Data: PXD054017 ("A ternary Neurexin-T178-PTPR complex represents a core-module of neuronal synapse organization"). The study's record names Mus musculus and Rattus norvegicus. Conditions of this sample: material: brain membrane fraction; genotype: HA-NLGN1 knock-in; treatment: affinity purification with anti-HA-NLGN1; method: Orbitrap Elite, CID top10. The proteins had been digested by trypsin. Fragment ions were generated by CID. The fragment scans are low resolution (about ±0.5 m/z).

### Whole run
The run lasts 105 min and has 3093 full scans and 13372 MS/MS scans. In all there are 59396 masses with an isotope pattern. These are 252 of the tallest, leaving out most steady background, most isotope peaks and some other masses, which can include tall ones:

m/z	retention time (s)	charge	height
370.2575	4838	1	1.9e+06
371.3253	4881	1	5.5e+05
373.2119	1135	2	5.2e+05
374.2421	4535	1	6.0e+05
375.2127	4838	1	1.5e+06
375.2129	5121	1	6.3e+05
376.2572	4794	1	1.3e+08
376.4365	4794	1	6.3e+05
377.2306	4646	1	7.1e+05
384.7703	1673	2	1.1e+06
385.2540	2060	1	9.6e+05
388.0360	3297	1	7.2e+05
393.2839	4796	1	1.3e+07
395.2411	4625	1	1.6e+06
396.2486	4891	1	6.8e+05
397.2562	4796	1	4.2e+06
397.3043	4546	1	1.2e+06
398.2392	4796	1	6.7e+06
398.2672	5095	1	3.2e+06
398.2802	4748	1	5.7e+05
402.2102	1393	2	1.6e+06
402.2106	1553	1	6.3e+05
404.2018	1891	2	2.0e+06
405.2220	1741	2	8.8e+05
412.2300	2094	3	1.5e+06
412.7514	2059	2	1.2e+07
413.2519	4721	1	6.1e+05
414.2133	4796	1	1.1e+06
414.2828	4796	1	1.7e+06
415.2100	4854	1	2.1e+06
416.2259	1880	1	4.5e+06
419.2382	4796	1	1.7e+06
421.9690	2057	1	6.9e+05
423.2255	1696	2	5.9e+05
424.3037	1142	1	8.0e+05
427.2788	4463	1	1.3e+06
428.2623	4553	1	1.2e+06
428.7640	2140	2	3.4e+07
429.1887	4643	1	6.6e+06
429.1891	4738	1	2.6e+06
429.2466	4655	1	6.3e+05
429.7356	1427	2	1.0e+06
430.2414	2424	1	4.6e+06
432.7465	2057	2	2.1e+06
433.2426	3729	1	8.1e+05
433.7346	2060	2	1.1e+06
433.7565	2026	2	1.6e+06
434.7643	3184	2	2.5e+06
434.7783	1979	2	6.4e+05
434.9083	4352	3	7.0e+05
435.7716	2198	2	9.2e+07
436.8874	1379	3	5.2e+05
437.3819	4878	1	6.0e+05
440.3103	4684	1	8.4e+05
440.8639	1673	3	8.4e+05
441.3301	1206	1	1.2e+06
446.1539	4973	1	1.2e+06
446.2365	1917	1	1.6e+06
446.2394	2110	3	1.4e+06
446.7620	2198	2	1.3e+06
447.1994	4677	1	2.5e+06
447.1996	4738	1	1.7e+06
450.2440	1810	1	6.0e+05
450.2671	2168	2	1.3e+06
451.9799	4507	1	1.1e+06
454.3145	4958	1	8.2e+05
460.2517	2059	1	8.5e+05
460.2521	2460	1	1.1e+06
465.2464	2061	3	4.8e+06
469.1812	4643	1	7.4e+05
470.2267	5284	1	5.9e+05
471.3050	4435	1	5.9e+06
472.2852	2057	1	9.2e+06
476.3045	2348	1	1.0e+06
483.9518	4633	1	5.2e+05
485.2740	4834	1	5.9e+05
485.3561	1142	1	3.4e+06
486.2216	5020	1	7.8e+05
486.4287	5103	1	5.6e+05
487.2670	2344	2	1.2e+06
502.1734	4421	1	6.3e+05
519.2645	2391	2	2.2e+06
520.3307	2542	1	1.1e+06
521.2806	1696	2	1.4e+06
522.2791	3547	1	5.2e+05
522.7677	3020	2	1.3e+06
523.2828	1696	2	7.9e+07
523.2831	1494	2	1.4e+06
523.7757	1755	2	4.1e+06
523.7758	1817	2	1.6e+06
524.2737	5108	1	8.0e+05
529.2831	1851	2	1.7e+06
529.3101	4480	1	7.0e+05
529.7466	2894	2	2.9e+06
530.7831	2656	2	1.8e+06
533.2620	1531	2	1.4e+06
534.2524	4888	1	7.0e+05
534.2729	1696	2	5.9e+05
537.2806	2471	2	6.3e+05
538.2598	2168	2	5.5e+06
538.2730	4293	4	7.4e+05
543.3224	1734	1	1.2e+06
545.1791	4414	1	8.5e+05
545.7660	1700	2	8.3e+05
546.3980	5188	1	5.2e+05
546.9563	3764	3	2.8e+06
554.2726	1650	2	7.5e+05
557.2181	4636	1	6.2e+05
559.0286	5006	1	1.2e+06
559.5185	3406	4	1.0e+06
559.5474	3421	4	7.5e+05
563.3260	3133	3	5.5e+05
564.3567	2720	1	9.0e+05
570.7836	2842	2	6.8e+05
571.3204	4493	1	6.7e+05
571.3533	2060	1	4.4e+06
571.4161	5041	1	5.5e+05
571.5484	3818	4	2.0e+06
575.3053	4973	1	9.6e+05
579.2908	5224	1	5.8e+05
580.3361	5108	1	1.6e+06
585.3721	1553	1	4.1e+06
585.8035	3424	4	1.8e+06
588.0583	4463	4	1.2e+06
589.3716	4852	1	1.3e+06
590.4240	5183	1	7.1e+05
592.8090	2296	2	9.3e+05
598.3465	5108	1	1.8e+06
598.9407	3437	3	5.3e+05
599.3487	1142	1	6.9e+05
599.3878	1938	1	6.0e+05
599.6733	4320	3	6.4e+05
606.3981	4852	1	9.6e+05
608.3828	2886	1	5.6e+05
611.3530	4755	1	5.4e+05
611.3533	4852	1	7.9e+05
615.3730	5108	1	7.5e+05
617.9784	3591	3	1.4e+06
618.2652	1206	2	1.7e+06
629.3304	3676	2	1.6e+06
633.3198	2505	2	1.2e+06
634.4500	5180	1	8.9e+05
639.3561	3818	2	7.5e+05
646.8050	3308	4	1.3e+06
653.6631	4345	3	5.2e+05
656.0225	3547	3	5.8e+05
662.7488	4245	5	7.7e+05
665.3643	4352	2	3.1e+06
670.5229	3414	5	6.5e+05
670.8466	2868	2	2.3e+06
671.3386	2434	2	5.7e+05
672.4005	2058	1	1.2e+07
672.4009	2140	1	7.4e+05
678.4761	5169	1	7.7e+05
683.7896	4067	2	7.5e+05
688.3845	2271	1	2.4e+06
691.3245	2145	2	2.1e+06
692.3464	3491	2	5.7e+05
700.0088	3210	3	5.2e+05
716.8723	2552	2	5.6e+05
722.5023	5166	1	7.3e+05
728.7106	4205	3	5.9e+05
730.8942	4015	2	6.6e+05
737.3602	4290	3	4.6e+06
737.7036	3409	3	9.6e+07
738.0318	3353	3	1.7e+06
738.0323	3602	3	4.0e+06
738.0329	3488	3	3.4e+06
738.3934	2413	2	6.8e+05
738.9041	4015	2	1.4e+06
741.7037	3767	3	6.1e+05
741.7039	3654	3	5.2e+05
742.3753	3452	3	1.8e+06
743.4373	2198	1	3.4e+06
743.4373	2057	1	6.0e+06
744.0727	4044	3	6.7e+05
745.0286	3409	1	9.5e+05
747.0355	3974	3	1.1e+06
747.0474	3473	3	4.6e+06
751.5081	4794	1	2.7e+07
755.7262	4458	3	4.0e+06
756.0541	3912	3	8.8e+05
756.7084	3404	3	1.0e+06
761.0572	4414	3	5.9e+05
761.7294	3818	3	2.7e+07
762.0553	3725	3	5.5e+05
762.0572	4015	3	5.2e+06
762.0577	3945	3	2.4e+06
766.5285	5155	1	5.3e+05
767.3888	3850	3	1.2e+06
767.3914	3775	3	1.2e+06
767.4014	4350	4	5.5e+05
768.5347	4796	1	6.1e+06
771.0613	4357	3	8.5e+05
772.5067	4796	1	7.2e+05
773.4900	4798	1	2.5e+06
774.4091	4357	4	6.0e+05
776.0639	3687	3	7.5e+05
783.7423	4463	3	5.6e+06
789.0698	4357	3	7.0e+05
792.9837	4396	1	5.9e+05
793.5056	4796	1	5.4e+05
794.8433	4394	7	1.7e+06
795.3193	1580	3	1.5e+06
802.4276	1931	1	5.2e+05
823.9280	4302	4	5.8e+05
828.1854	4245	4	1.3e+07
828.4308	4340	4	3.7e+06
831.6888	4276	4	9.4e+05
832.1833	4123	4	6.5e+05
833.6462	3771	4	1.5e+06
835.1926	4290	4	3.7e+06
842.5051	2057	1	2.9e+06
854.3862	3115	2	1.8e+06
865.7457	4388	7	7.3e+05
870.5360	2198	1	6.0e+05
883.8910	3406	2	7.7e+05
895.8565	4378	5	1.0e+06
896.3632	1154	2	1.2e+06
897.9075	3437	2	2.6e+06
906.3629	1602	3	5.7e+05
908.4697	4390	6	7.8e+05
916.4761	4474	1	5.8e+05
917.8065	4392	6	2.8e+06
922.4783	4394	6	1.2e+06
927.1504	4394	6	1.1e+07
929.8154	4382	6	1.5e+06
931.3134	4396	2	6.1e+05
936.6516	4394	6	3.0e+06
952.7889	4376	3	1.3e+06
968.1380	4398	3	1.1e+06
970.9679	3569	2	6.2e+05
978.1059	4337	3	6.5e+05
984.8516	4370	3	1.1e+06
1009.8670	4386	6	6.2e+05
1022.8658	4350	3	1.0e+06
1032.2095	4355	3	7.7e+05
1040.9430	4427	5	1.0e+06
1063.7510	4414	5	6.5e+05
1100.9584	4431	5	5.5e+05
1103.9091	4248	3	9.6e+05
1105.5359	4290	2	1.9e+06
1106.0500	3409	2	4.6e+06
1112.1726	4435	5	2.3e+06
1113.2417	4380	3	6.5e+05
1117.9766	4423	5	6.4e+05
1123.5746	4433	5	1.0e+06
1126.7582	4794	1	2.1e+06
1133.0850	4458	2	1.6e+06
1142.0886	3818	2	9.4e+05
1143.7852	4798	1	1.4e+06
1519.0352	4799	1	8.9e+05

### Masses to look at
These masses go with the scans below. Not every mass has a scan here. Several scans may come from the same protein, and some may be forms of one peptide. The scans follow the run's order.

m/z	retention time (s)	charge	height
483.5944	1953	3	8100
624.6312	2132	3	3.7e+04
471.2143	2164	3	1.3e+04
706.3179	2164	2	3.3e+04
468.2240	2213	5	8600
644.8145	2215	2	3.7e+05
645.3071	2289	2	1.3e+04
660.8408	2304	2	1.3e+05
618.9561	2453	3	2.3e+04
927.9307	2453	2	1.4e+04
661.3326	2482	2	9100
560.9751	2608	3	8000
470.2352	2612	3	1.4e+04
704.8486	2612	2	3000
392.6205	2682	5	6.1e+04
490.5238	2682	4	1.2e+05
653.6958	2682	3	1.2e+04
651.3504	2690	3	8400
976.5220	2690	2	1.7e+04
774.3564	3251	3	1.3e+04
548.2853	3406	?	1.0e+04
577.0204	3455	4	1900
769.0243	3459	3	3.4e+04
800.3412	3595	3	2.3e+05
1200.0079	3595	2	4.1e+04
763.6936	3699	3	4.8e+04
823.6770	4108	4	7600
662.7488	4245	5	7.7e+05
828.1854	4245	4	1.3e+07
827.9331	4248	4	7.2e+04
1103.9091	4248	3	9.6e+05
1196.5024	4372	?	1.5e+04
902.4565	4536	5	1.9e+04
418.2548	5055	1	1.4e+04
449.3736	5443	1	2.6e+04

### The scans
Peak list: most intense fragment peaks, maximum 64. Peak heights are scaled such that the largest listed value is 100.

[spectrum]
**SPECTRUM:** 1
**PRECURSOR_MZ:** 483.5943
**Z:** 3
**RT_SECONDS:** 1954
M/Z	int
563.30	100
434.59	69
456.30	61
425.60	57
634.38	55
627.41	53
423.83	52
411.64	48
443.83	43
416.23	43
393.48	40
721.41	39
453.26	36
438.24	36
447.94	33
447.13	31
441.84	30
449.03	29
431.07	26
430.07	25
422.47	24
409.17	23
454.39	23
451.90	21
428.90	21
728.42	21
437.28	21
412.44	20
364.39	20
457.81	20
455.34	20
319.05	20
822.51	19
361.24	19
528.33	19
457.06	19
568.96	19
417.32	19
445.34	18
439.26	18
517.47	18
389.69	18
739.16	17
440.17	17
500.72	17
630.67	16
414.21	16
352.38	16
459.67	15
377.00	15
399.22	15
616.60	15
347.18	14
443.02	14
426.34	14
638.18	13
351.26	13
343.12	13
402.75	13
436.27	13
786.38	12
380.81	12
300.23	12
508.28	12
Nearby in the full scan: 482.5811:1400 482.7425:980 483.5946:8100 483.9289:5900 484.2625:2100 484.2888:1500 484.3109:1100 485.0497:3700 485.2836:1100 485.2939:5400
Fragment matches: {"y4": 416.23, "y5": 563.30, "y6": 634.38, "y7": 721.41, "y7^2": 361.24, "y8": 822.51, "y8^2": 411.64, "b5": 528.33, "b6": 627.41, "b7": 728.42, "b9^2": 443.83, "b10^2": 517.47, "b12^2": 616.60, "b4-17": 414.21, "y4-17 or b8-18^2": 399.22}
Top candidate: KNSTPVTSAFPTAK (99%)

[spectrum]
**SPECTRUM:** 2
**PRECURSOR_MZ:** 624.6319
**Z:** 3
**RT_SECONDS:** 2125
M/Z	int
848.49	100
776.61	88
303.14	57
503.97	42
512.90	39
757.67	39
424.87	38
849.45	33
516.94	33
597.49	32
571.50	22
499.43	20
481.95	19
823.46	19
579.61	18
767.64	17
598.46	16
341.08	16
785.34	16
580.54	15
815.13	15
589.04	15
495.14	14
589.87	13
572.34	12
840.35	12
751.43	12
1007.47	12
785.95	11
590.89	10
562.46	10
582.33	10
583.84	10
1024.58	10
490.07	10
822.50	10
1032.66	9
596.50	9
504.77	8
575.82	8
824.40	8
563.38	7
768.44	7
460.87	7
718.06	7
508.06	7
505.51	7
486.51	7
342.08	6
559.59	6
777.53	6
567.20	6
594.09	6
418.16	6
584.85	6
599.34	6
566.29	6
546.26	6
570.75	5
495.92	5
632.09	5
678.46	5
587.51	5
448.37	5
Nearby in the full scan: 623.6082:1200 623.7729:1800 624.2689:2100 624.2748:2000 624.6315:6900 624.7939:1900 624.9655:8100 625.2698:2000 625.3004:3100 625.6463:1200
Fragment matches: {"y2": 303.14, "y3": 418.16, "y6": 751.43, "y7": 848.49, "y7^2": 424.87, "y9": 1032.66, "y9^2": 516.94, "y13^2": 757.67, "y14^2": 815.13, "b7": 840.35, "b9": 1024.58, "b9^2": 512.90, "b12^2": 678.46, "b14^2": 785.34, "b3-18": 341.08, "b5-18": 566.29, "b5-17": 567.20, "b9-18^2": 503.97, "b14-18^2": 776.61}
Top candidate: QDDPKQQPSPFSVDQR (99%)

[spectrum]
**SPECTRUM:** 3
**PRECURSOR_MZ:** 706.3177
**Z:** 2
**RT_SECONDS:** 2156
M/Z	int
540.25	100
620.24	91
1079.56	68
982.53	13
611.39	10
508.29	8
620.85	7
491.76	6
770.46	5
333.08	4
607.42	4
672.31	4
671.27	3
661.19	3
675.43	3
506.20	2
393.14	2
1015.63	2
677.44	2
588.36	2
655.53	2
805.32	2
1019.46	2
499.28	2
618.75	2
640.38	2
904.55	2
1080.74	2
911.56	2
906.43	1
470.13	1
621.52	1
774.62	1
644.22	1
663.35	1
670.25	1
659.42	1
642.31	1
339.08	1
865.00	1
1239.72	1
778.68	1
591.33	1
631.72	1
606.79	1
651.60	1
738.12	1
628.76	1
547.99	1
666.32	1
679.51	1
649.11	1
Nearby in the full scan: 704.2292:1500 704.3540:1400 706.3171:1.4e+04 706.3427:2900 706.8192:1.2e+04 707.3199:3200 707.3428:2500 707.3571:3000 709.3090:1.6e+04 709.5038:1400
Fragment matches: {"y3": 393.14, "y4": 506.20, "y5": 607.42, "y6": 770.46, "y8": 982.53, "y8^2": 491.76, "y9": 1079.56, "y9^2": 540.25, "y10^2": 620.24, "b3": 333.08, "y10-18^2": 611.39, "y9 isotope": 1080.74}
Top candidate: TAC[+57.0215]PPDYTLAM[+15.9949]R (99%)

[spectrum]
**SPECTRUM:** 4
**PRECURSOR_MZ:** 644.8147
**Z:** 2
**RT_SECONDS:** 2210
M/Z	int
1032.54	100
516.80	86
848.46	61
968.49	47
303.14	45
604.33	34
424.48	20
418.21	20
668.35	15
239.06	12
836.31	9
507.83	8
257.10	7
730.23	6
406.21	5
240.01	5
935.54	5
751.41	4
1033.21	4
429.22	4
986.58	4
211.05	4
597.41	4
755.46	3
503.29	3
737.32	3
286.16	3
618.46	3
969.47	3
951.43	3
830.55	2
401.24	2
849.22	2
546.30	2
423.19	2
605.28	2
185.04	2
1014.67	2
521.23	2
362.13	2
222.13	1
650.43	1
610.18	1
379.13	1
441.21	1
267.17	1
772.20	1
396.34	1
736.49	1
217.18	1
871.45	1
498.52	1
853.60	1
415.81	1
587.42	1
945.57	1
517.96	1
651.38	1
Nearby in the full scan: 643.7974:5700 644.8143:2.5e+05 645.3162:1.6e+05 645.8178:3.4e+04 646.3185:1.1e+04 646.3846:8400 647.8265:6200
Relative to scan 2, this peptide measures about 583.26 Da lighter. The peaks in common include that scan's y2, y3, y6, y7, y9 and y9^2. Shifted by that mass: scan 2's b7 to 257.10 (b2 here).
Fragment matches: {"y2": 303.14, "y3": 418.21, "y5": 604.33, "y6": 751.41, "y7": 848.46, "y8": 935.54, "y9": 1032.54, "y9^2": 516.80, "b2": 257.10, "b8": 871.45, "b9": 986.58, "y2-17": 286.16, "y3-17": 401.24, "y7-18": 830.55, "y9-18^2": 507.83, "b2-18": 239.06, "b6-17": 668.35, "b7-17": 755.46, "b9-18": 968.49, "y5 isotope": 605.28}
Top candidate: QQPSPFSVDQR (99%)

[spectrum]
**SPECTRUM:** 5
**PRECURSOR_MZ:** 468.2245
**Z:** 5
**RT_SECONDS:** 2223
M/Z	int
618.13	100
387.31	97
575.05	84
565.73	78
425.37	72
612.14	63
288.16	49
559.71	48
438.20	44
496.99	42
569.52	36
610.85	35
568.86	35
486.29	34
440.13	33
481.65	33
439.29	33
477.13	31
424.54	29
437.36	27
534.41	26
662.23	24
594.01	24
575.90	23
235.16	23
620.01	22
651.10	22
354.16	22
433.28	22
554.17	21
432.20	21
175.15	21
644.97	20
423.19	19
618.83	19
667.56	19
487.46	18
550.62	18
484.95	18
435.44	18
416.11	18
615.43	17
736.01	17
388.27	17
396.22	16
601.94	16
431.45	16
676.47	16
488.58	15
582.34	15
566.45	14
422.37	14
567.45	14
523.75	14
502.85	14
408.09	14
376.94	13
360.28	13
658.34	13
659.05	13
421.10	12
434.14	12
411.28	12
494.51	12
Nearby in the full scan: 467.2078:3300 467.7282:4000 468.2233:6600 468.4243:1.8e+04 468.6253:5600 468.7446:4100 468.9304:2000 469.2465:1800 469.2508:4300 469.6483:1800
Fragment matches: none made
Top candidate: no confident match

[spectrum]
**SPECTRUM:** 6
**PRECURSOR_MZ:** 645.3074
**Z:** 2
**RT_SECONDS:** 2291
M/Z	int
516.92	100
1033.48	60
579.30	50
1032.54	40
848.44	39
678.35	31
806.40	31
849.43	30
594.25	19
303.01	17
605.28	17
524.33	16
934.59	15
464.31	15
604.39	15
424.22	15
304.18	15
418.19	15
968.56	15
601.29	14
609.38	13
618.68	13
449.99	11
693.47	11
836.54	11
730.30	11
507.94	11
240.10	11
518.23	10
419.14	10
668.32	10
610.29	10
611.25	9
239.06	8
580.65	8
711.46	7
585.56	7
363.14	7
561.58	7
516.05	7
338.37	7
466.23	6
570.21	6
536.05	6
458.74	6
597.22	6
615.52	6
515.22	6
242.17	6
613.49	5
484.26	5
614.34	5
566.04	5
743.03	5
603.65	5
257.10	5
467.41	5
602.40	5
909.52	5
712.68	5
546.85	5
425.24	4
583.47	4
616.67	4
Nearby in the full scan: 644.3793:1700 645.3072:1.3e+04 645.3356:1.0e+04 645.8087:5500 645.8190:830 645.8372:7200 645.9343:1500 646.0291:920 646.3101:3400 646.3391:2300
Fragment matches: {"y4": 518.23, "y5": 605.28, "y7": 849.43, "y9": 1033.48, "b2": 257.10, "b2-18": 239.06, "b2-17": 240.10, "b4-17": 424.22, "b6-17": 668.32, "b9-18": 968.56}
Top candidate: QQPSPFSVDQ[+0.9840]R (98%)

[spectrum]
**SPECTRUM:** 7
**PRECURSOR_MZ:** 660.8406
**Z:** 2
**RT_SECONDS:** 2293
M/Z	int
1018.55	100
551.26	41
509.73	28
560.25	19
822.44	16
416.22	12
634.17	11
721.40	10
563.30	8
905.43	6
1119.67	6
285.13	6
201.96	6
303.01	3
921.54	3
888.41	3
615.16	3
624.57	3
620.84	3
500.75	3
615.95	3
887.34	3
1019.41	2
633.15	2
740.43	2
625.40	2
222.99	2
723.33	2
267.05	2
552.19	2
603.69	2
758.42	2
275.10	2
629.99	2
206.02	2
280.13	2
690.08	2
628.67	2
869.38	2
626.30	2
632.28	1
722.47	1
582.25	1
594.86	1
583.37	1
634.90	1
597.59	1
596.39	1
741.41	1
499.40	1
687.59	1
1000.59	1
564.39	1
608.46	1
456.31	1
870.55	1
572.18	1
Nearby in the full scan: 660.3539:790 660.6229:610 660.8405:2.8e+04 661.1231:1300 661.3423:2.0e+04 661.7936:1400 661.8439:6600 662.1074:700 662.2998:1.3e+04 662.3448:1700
Against scan 1, this peptide measures about 128.09 Da lighter. Recurring here: that scan's y4, y5, y6, y7 and y8.
Fragment matches: {"y4": 416.22, "y5": 563.30, "y6": 634.17, "y7": 721.40, "y8": 822.44, "y9": 921.54, "y10": 1018.55, "y10^2": 509.73, "y11": 1119.67, "y11^2": 560.25, "b2": 201.96, "b3": 303.01, "b9": 905.43, "y10-18^2": 500.75, "y11-18^2": 551.26, "b3-18": 285.13, "b8-18": 740.43, "b9-18": 887.34, "b9-17": 888.41, "y5 isotope": 564.39, "y7 isotope": 722.47, "y10 isotope": 1019.41}
Top candidate: NSTPVTSAFPTAK (99%)

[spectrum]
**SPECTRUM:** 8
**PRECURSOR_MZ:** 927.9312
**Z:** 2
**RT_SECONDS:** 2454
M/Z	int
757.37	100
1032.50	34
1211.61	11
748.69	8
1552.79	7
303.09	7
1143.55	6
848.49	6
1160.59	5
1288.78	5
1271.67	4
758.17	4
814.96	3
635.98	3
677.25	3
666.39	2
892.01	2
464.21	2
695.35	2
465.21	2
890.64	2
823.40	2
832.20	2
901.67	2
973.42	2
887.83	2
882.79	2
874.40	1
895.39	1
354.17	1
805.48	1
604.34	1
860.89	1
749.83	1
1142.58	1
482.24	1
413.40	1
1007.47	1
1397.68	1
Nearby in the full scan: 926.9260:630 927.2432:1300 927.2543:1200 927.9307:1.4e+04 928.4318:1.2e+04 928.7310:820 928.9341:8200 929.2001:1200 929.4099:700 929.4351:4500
Relative to scan 2, this peptide measures about 17.03 Da lighter. Shared peaks include scan 2's y2, y7, y9, y13^2 and y14^2. Shifted by that mass: that scan's b7 to 823.40, b9 to 1007.47.
Fragment matches: {"y2": 303.09, "y5": 604.34, "y7": 848.49, "y9": 1032.50, "y10": 1160.59, "y11": 1288.78, "y13^2": 757.37, "y14^2": 814.96, "b6": 695.35, "b7": 823.40, "b9": 1007.47, "b14": 1552.79, "y10-18": 1142.58, "y10-17": 1143.55, "y11-17": 1271.67, "y11-18^2": 635.98, "y13-18^2": 748.69, "b6-18": 677.25}
Top candidate: [-17.0265]-QDDPKQQPSPFSVDQR (99%)

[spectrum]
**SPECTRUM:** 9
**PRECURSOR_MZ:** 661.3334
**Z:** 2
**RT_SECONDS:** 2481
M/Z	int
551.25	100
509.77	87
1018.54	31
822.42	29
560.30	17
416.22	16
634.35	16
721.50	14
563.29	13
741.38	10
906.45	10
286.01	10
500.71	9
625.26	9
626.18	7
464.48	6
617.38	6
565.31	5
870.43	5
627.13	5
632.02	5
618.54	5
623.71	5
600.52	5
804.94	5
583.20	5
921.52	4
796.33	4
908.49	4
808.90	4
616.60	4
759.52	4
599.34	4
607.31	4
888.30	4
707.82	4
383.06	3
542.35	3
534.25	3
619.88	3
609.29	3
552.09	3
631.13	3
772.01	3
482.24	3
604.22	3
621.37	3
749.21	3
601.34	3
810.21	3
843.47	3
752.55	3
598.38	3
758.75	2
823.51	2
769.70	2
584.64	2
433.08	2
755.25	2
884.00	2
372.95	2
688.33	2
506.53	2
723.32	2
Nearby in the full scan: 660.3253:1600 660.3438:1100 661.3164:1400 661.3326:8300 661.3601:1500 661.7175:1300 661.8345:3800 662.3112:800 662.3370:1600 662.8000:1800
Compared with scan 7, this peptide measures about 0.99 Da heavier. The peaks in common include scan 7's y5, y6, y7, y8, y9, y10, y10^2 and y11^2.
Fragment matches: {"y4": 416.22, "y5": 563.29, "y6": 634.35, "y7": 721.50, "y8": 822.42, "y9": 921.52, "y10": 1018.54, "y10^2": 509.77, "y11^2": 560.30, "b7": 688.33, "b9": 906.45, "y6-17": 617.38, "y10-18^2": 500.71, "y11-18^2": 551.25, "b3-18": 286.01, "b4-18": 383.06, "b5-18": 482.24, "b6-18": 583.20, "b8-18": 741.38, "y8 isotope": 823.51}
Top candidate: N[+0.9840]STPVTSAFPTAK (98%)

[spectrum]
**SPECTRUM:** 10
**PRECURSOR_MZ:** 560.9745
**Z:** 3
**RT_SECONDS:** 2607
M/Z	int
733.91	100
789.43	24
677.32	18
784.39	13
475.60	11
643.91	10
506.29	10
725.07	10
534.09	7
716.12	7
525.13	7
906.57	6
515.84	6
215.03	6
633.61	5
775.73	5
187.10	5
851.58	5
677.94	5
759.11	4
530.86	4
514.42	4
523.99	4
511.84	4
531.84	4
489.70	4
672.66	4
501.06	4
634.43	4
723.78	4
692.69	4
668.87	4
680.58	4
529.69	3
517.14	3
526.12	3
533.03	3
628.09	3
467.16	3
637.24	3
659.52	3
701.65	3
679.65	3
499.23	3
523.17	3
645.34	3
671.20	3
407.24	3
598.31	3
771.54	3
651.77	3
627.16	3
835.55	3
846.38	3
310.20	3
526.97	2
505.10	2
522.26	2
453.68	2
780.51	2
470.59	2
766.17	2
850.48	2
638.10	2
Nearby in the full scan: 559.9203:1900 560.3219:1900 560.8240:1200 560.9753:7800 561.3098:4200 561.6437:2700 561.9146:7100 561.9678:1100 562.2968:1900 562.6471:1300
Fragment matches: {"y3": 407.24, "y4": 506.29, "y12^2": 677.32, "y13^2": 733.91, "y14^2": 784.39, "b2": 215.03, "b8": 846.38, "y13-18^2": 725.07, "a2": 187.10}
Top candidate: LTISKDTSSNQVFLK (99%)

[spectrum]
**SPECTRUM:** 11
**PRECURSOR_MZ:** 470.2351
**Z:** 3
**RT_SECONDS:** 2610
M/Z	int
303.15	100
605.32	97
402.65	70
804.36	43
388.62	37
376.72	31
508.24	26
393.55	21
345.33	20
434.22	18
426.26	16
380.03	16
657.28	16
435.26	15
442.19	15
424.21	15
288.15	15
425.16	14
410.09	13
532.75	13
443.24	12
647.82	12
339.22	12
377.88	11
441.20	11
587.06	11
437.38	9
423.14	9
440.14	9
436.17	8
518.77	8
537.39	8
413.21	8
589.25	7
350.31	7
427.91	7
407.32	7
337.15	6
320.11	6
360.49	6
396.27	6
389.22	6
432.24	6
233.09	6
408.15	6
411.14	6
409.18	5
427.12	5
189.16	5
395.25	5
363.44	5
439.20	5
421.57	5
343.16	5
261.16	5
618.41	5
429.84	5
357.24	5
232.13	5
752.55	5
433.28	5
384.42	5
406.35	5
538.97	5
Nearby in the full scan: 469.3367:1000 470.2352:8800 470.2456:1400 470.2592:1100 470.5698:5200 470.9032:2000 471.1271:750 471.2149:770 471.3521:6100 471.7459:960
Fragment matches: {"y2": 232.13, "y3": 345.33, "y4": 508.24, "y5": 605.32, "y5^2": 303.15, "y6^2": 376.72, "y7^2": 441.20, "y11^2": 647.82, "b7": 657.28, "b8": 804.36, "b8^2": 402.65, "b10^2": 532.75, "b11^2": 589.25, "b9-18^2": 442.19}
Top candidate: GGAERGEFPYLGR (99%)

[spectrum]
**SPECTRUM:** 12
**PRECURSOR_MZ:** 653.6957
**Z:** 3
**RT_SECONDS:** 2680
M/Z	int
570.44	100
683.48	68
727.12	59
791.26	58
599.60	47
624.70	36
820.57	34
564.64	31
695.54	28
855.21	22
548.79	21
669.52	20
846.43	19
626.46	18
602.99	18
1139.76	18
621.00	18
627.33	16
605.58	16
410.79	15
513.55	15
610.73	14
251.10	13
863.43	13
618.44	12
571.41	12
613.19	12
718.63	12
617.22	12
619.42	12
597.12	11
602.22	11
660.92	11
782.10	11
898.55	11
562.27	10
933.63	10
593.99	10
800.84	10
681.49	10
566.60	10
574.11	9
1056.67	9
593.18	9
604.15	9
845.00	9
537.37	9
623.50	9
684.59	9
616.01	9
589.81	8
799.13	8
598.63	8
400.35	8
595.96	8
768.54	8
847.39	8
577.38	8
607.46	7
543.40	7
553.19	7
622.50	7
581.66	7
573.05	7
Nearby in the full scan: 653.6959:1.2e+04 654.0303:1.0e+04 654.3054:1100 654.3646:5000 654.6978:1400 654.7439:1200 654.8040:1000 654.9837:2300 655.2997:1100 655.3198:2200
Fragment matches: {"y3": 400.35, "y5": 570.44, "y6": 683.48, "y7": 820.57, "y7^2": 410.79, "y8": 933.63, "y9^2": 548.79, "y10^2": 605.58, "y11^2": 669.52, "y12^2": 727.12, "y13^2": 791.26, "y14^2": 855.21, "y15^2": 898.55, "y15^3": 599.60, "b2": 251.10, "b5": 622.50, "b7": 863.43, "b9": 1139.76, "b11^2": 695.54, "y5 isotope": 571.41, "y6 isotope": 684.59}
Top candidate: YSQKDQLYLHIGLKPR (99%)

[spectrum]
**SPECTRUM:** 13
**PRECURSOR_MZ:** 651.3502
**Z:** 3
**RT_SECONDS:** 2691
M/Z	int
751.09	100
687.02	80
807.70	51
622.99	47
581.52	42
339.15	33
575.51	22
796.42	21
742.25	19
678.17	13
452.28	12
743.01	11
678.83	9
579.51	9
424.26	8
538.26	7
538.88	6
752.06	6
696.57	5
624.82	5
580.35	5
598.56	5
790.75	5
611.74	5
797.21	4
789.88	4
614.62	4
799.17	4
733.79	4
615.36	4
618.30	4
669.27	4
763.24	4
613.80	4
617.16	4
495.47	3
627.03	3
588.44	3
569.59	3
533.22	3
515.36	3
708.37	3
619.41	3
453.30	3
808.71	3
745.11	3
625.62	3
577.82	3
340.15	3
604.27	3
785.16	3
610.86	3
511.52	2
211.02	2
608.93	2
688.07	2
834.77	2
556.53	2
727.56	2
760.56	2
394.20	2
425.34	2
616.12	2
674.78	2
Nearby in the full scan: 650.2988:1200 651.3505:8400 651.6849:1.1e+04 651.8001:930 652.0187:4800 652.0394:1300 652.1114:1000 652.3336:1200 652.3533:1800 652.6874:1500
Fragment matches: {"y6": 588.44, "y12^2": 579.51, "y13^2": 622.99, "y14^2": 687.02, "y15^2": 751.09, "y16^2": 807.70, "y17^3": 581.52, "b2": 211.02, "b3": 339.15, "b4": 452.28, "b6": 708.37, "y14-18^2": 678.17, "y17-18^3": 575.51, "y15-18^2 or y15-17^2": 742.25, "b4 isotope": 453.30}
Top candidate: [-17.0265]-QVQLQQSGAELAKPGTSVK (99%)

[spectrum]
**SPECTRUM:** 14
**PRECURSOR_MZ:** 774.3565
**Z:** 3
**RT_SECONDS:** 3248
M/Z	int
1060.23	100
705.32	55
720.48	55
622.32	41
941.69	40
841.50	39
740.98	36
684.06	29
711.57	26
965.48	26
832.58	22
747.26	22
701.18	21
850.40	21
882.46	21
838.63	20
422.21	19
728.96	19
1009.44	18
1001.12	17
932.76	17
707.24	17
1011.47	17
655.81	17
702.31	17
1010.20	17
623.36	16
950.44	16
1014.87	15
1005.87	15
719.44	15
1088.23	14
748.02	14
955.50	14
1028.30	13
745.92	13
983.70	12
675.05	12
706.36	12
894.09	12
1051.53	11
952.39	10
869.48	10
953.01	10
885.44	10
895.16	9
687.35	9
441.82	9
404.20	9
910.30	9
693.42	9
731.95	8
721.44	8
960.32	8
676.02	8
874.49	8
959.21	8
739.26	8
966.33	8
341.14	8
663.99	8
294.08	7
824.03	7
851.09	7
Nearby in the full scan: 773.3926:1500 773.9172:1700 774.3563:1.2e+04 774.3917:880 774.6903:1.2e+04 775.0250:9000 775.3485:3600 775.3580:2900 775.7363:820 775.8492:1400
Fragment matches: {"y2": 294.08, "y3": 422.21, "y5": 622.32, "y7": 882.46, "y7^2": 441.82, "y8": 1011.47, "y11^2": 684.06, "y12^2": 719.44, "y14^2": 838.63, "y16^2": 952.39, "y17^2": 1009.44, "y18^2": 1060.23, "y19^3": 740.98, "b7": 747.26, "b9": 955.50, "b12^2": 655.81, "b13^2": 720.48, "b15^2": 850.40, "b16^2": 894.09, "b17^2": 950.44, "b19^2": 1088.23, "y3-18": 404.20, "b15-18^2": 841.50, "b17-18^2": 941.69, "y5 isotope": 623.36}
Top candidate: TTTNDLTHAPEEEIM[+15.9949]SLQM[+15.9949]K (99%)

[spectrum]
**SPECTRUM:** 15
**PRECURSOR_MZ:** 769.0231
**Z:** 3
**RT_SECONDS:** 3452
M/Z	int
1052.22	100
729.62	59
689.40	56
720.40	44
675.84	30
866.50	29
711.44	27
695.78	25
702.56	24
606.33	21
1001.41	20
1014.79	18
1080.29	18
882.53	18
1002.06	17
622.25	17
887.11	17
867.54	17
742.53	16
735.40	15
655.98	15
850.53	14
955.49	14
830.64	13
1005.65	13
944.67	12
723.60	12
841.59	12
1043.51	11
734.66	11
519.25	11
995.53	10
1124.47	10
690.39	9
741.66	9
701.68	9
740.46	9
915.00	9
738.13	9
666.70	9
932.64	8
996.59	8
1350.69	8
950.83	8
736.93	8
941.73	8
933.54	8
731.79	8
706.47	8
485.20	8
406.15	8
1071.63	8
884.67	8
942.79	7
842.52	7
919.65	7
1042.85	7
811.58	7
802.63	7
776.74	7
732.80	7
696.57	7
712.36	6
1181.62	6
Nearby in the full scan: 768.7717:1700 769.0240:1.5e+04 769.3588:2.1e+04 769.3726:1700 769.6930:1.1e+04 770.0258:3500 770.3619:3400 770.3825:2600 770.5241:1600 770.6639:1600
Compared with scan 14, the neutral mass is about 16.00 Da lighter. Recurring here: scan 14's b9, b12^2, b13^2, b15^2 and b17^2. Moved by the same mass, divided by the ion's charge: scan 14's b19^2 to 1080.29, y3 to 406.15, y5 to 606.33, y7 to 866.50, y8 to 995.53.
Fragment matches: {"y3": 406.15, "y4": 519.25, "y5": 606.33, "y7": 866.50, "y8": 995.53, "y9": 1124.47, "y11": 1350.69, "y11^2": 675.84, "y14^2": 830.64, "y15^2": 887.11, "y16^2": 944.67, "y17^2": 1001.41, "y18^2": 1052.22, "b9": 955.49, "b11": 1181.62, "b12^2": 655.98, "b13^2": 720.40, "b14^2": 776.74, "b15^2": 850.53, "b17^2": 950.83, "b18^2": 1014.79, "b19^2": 1080.29, "b15-18^2": 841.59, "b18-18^2": 1005.65, "y12^2 or b13-18^2": 711.44, "y6-18 or y19^3": 735.40, "y7 isotope": 867.54}
Top candidate: TTTNDLTHAPEEEIM[+15.9949]SLQMK (98%)

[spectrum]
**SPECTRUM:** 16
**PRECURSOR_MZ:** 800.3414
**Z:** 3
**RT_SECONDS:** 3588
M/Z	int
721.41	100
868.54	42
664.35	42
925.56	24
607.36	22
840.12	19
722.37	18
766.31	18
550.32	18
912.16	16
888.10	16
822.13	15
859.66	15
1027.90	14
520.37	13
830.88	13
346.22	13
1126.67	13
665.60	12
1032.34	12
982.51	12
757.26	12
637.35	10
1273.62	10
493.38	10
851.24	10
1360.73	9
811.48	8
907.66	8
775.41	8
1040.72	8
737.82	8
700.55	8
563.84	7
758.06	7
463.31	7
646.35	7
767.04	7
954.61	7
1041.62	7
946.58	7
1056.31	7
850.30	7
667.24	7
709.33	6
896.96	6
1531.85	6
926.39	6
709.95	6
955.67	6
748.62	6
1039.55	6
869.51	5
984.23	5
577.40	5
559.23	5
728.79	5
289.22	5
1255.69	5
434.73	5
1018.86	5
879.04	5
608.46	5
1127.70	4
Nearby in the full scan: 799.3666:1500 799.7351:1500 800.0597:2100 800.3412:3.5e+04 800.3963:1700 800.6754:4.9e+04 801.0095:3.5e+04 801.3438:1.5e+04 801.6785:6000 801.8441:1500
Fragment matches: {"y3": 289.22, "y4": 346.22, "y5": 493.38, "y6": 550.32, "y7": 607.36, "y9": 721.41, "y13": 1039.55, "y13^2": 520.37, "y14": 1126.67, "y22^2": 912.16, "y24^2": 984.23, "b8": 577.40, "b10": 811.48, "b17": 1360.73, "b21^2": 840.12, "b23^2": 896.96, "b26^2": 1027.90, "y23-18^2": 946.58, "b8-18": 559.23, "b21-18^2": 830.88, "b23-18^2": 888.10, "y15^2 or b16^2": 637.35, "b9 or y8": 664.35, "b20^2 or y19^2": 766.31, "b22-18^2 or y21-18^2": 859.66, "y12 or b13": 982.51, "y15 or b16": 1273.62, "y7 isotope": 608.46, "y9 isotope": 722.37, "y14 isotope": 1127.70}
Top candidate: GGGFGGGSSFGGGSGFSGGGFGGGGFGGGR (99%)

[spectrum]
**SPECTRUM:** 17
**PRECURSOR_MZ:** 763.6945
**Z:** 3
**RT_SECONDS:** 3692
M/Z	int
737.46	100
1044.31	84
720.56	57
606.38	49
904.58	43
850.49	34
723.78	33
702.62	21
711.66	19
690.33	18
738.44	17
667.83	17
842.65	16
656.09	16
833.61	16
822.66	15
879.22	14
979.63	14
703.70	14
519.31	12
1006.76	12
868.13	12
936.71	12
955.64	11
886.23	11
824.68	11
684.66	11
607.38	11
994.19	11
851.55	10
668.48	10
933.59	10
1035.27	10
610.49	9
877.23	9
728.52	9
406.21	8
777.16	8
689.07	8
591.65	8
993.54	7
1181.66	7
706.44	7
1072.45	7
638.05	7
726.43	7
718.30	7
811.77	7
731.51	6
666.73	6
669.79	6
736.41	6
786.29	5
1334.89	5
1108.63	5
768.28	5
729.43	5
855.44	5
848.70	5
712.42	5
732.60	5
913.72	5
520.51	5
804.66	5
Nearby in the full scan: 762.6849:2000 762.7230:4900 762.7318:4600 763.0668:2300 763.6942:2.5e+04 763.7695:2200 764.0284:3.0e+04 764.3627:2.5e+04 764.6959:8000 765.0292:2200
Compared with scan 15, the neutral mass is about 15.99 Da lighter. Recurring here: scan 15's b9, b11, b12^2, b13^2, b14^2, y3, y4 and y5. Moved by the same mass, divided by the ion's charge: that scan's b15^2 to 842.65, b18^2 to 1006.76, y7 to 850.49, y8 to 979.63, y9 to 1108.63.
Fragment matches: {"y3": 406.21, "y4": 519.31, "y5": 606.38, "y6": 737.46, "y7": 850.49, "y8": 979.63, "y9": 1108.63, "y11^2": 667.83, "y14^2": 822.66, "y15^2": 879.22, "y16^2": 936.71, "y17^2": 993.54, "y18^2": 1044.31, "b9": 955.64, "b11": 1181.66, "b12^2": 656.09, "b13^2": 720.56, "b14^2": 777.16, "b15^2": 842.65, "b16^2": 886.23, "b18^2": 1006.76, "y10-18^2": 610.49, "y18-18^2": 1035.27, "b17-18^2": 933.59, "y4 isotope": 520.51, "y5 isotope": 607.38, "y6 isotope": 738.44, "y7 isotope": 851.55}
Top candidate: TTTNDLTHAPEEEIMSLQMK (99%)

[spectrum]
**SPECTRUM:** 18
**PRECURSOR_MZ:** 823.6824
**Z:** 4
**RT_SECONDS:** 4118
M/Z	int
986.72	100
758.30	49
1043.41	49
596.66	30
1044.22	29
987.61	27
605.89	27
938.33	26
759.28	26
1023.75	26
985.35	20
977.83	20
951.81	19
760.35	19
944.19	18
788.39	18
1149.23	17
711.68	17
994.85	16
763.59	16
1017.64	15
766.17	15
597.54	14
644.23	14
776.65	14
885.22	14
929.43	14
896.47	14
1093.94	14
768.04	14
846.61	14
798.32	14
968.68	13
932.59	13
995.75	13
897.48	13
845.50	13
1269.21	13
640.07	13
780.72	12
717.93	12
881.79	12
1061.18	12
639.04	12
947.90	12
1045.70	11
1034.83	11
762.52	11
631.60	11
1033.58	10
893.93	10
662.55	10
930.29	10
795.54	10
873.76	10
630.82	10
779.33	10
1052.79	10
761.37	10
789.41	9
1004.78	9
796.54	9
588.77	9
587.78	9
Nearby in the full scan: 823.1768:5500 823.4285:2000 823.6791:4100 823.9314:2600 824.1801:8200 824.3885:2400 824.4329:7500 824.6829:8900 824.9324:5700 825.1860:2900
Fragment matches: {"y7": 758.30, "y8": 845.50, "y9": 932.59, "y10": 1045.70, "y7 isotope": 759.28}
Top candidate: IITHPNFNGNTLDND[-18.0106]IMLIKLSSPATLNSR (15%) or IITHPNFNGNTLD[-18.0106]NDIMLIKLSSPATLNSR (10%) or IIT[-18.0106]HPNFNGNTLDNDIMLIKLSSPATLNSR (5%)
These differ only in where the modification sits.

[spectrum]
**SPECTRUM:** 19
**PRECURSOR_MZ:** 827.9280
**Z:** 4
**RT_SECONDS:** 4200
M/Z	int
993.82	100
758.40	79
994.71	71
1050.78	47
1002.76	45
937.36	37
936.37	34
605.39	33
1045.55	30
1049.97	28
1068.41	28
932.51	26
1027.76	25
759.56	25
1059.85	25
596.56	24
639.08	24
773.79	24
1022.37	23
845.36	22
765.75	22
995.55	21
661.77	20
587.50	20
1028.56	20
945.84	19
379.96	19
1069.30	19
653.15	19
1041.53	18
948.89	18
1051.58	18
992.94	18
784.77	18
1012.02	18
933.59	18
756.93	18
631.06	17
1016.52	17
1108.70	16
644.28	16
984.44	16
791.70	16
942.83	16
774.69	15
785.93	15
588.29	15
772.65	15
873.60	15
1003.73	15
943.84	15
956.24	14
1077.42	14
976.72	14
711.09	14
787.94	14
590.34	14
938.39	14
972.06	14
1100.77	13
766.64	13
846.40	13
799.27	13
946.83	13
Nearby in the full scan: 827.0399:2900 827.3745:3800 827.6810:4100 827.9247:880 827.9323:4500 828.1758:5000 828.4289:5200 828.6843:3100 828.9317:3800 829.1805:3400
Fragment matches: {"y5": 590.34, "y7": 758.40, "y8": 845.36, "y9": 932.51, "y10": 1045.55, "y17^2": 936.37, "y18^2": 993.82, "y19^2": 1050.78, "b8": 937.36, "b11^2": 605.39, "b18^2": 1012.02, "y7 isotope": 759.56, "y8 isotope": 846.40, "y9 isotope": 933.59, "b8 isotope": 938.39}
Top candidate: IITHPNFNGNTLDN[-17.0265]DIM[+15.9949]LIKLSSPATLNSR (65%)

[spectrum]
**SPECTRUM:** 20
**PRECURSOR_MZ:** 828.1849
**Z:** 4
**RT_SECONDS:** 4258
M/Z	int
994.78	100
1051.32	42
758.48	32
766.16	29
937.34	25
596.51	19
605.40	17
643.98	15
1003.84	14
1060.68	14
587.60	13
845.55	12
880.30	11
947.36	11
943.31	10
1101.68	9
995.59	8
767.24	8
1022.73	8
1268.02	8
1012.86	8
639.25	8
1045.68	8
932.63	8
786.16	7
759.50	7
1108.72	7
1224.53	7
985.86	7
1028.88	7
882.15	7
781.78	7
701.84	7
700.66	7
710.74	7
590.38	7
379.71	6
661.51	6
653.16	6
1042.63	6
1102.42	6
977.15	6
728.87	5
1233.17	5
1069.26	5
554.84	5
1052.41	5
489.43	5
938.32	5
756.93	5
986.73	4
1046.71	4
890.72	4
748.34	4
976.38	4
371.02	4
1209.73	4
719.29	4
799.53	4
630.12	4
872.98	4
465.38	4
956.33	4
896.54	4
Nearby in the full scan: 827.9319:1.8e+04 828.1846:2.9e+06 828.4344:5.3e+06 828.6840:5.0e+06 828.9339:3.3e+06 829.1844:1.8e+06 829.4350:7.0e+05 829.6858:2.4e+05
Fragment matches: {"y4": 489.43, "y5": 590.38, "y6": 661.51, "y7": 758.48, "y8": 845.55, "y9": 932.63, "y10": 1045.68, "y11^2": 587.60, "y12^2": 643.98, "y14^2": 766.16, "y16^2": 880.30, "y17^2": 937.34, "y18^2": 994.78, "y19^2": 1051.32, "y20^2": 1101.68, "b4": 465.38, "b10": 1108.72, "b10^2": 554.84, "b11": 1209.73, "b11^2": 605.40, "b16^2": 890.72, "b18^2": 1012.86, "b19^2": 1069.26, "b11-18^2": 596.51, "b18-18^2": 1003.84, "b23-18^2": 1268.02, "b17-18^2 or b17-17^2": 947.36, "y7 isotope": 759.50, "y10 isotope": 1046.71}
Top candidate: IITHPNFNGNTLDNDIMLIKLSSPATLNSR (99%)

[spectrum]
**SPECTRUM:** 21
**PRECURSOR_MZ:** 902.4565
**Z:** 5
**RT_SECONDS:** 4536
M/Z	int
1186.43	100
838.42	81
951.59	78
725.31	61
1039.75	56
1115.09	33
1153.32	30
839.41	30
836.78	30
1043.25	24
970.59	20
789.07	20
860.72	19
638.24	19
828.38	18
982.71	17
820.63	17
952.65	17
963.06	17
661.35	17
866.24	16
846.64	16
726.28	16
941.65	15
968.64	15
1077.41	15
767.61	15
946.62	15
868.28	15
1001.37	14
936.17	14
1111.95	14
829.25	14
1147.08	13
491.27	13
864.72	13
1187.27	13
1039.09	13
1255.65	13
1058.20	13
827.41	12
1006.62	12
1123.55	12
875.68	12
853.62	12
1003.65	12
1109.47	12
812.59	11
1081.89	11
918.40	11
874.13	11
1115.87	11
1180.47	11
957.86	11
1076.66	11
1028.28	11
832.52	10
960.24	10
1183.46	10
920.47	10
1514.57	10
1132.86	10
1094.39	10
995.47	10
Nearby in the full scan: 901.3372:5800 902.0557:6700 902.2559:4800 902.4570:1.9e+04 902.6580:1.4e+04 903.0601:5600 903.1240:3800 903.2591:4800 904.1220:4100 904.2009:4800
Fragment matches: {"y4": 491.27, "y5": 638.24, "y6": 725.31, "y7": 838.42, "y8": 951.59, "b7": 812.59, "b19^2": 1123.55, "b30^3": 1153.32, "b31^3": 1186.43, "y6 isotope": 726.28, "y7 isotope": 839.41, "y8 isotope": 952.65}
Top candidate: VDLLNQEIEFLKVLYDAEISQIHQSVTDTNVILSM[+15.9949]DNSR picked at isotope +2 (70%) or VDLLNQEIEFLKVLYDAEISQIHQSVTDTN[+0.9840]VILSM[+15.9949]DNSR picked at isotope +1 (10%)
A deamidated peptide is hard to tell from a heavier isotope of the unmodified one.

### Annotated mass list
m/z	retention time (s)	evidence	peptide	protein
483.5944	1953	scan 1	KNSTPVTSAFPTAK	Nlgn1
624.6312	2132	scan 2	QDDPKQQPSPFSVDQR	Nlgn1
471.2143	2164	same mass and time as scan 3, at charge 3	TAC[+57.0215]PPDYTLAM[+15.9949]R	Nlgn1
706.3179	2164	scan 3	TAC[+57.0215]PPDYTLAM[+15.9949]R	Nlgn1
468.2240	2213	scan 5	unknown	-
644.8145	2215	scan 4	QQPSPFSVDQR	Nlgn1
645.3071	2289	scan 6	QQPSPFSVDQ[+0.9840]R	Nlgn1
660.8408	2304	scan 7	NSTPVTSAFPTAK	Nlgn1
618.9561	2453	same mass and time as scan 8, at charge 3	[-17.0265]-QDDPKQQPSPFSVDQR	Nlgn1
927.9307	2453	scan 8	[-17.0265]-QDDPKQQPSPFSVDQR	Nlgn1
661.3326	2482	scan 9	N[+0.9840]STPVTSAFPTAK	Nlgn1
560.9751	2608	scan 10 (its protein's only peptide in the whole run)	LTISKDTSSNQVFLK	Anti-human Fc gamma receptor III 3G8 gamma heavy chain variable region (Q811U5) (rests on one peptide)
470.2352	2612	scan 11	GGAERGEFPYLGR	Magi3
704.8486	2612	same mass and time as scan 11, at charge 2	GGAERGEFPYLGR	Magi3
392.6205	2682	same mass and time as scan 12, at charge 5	YSQKDQLYLHIGLKPR	Nlgn1
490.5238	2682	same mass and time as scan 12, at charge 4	YSQKDQLYLHIGLKPR	Nlgn1
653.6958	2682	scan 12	YSQKDQLYLHIGLKPR	Nlgn1
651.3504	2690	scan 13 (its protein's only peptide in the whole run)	[-17.0265]-QVQLQQSGAELAKPGTSVK	Ig-like domain-containing protein (A0ABK0LT04) (rests on one peptide)
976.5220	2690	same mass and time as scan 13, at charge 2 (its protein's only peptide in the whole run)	[-17.0265]-QVQLQQSGAELAKPGTSVK	Ig-like domain-containing protein (A0ABK0LT04) (rests on one peptide)
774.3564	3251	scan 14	TTTNDLTHAPEEEIM[+15.9949]SLQM[+15.9949]K	Nlgn1
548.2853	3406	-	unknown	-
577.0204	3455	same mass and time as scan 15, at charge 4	TTTNDLTHAPEEEIM[+15.9949]SLQMK	Nlgn1
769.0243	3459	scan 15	TTTNDLTHAPEEEIM[+15.9949]SLQMK	Nlgn1
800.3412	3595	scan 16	GGGFGGGSSFGGGSGFSGGGFGGGGFGGGR	KRT2 of Homo sapiens (or a close relative), a contaminant
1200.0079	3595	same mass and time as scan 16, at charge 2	GGGFGGGSSFGGGSGFSGGGFGGGGFGGGR	KRT2 of Homo sapiens (or a close relative), a contaminant
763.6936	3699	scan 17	TTTNDLTHAPEEEIMSLQMK	Nlgn1
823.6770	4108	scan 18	IITHPNFNGNTLDND[-18.0106]IMLIKLSSPATLNSR (only a guess)	Trypsin (P00761) of Sus scrofa, a contaminant, if the peptide is right
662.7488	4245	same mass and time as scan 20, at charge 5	IITHPNFNGNTLDNDIMLIKLSSPATLNSR	Trypsin (P00761) of Sus scrofa, a contaminant
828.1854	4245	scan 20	IITHPNFNGNTLDNDIMLIKLSSPATLNSR	Trypsin (P00761) of Sus scrofa, a contaminant
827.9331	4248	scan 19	IITHPNFNGNTLDN[-17.0265]DIM[+15.9949]LIKLSSPATLNSR (uncertain)	Trypsin (P00761) of Sus scrofa, a contaminant, if the peptide is right
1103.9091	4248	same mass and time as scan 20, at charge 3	IITHPNFNGNTLDNDIMLIKLSSPATLNSR	Trypsin (P00761) of Sus scrofa, a contaminant
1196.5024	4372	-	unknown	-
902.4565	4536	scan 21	VDLLNQEIEFLKVLYDAEISQIHQSVTDTNVILSM[+15.9949]DNSR picked at isotope +2 (uncertain)	KRT2 of Homo sapiens (or a close relative), a contaminant, if the peptide is right
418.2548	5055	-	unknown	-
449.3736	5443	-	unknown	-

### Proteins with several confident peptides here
- Scans 1, 2, 3, 4, 6, 7, 8, 9, 12, 14, 15 and 17: 7 peptides of Neuroligin-1 (Nlgn1, Q99K10, Mus musculus). These scans cover residues 598-613, 661-690, 737-756 and 776-787 of its 843 residues.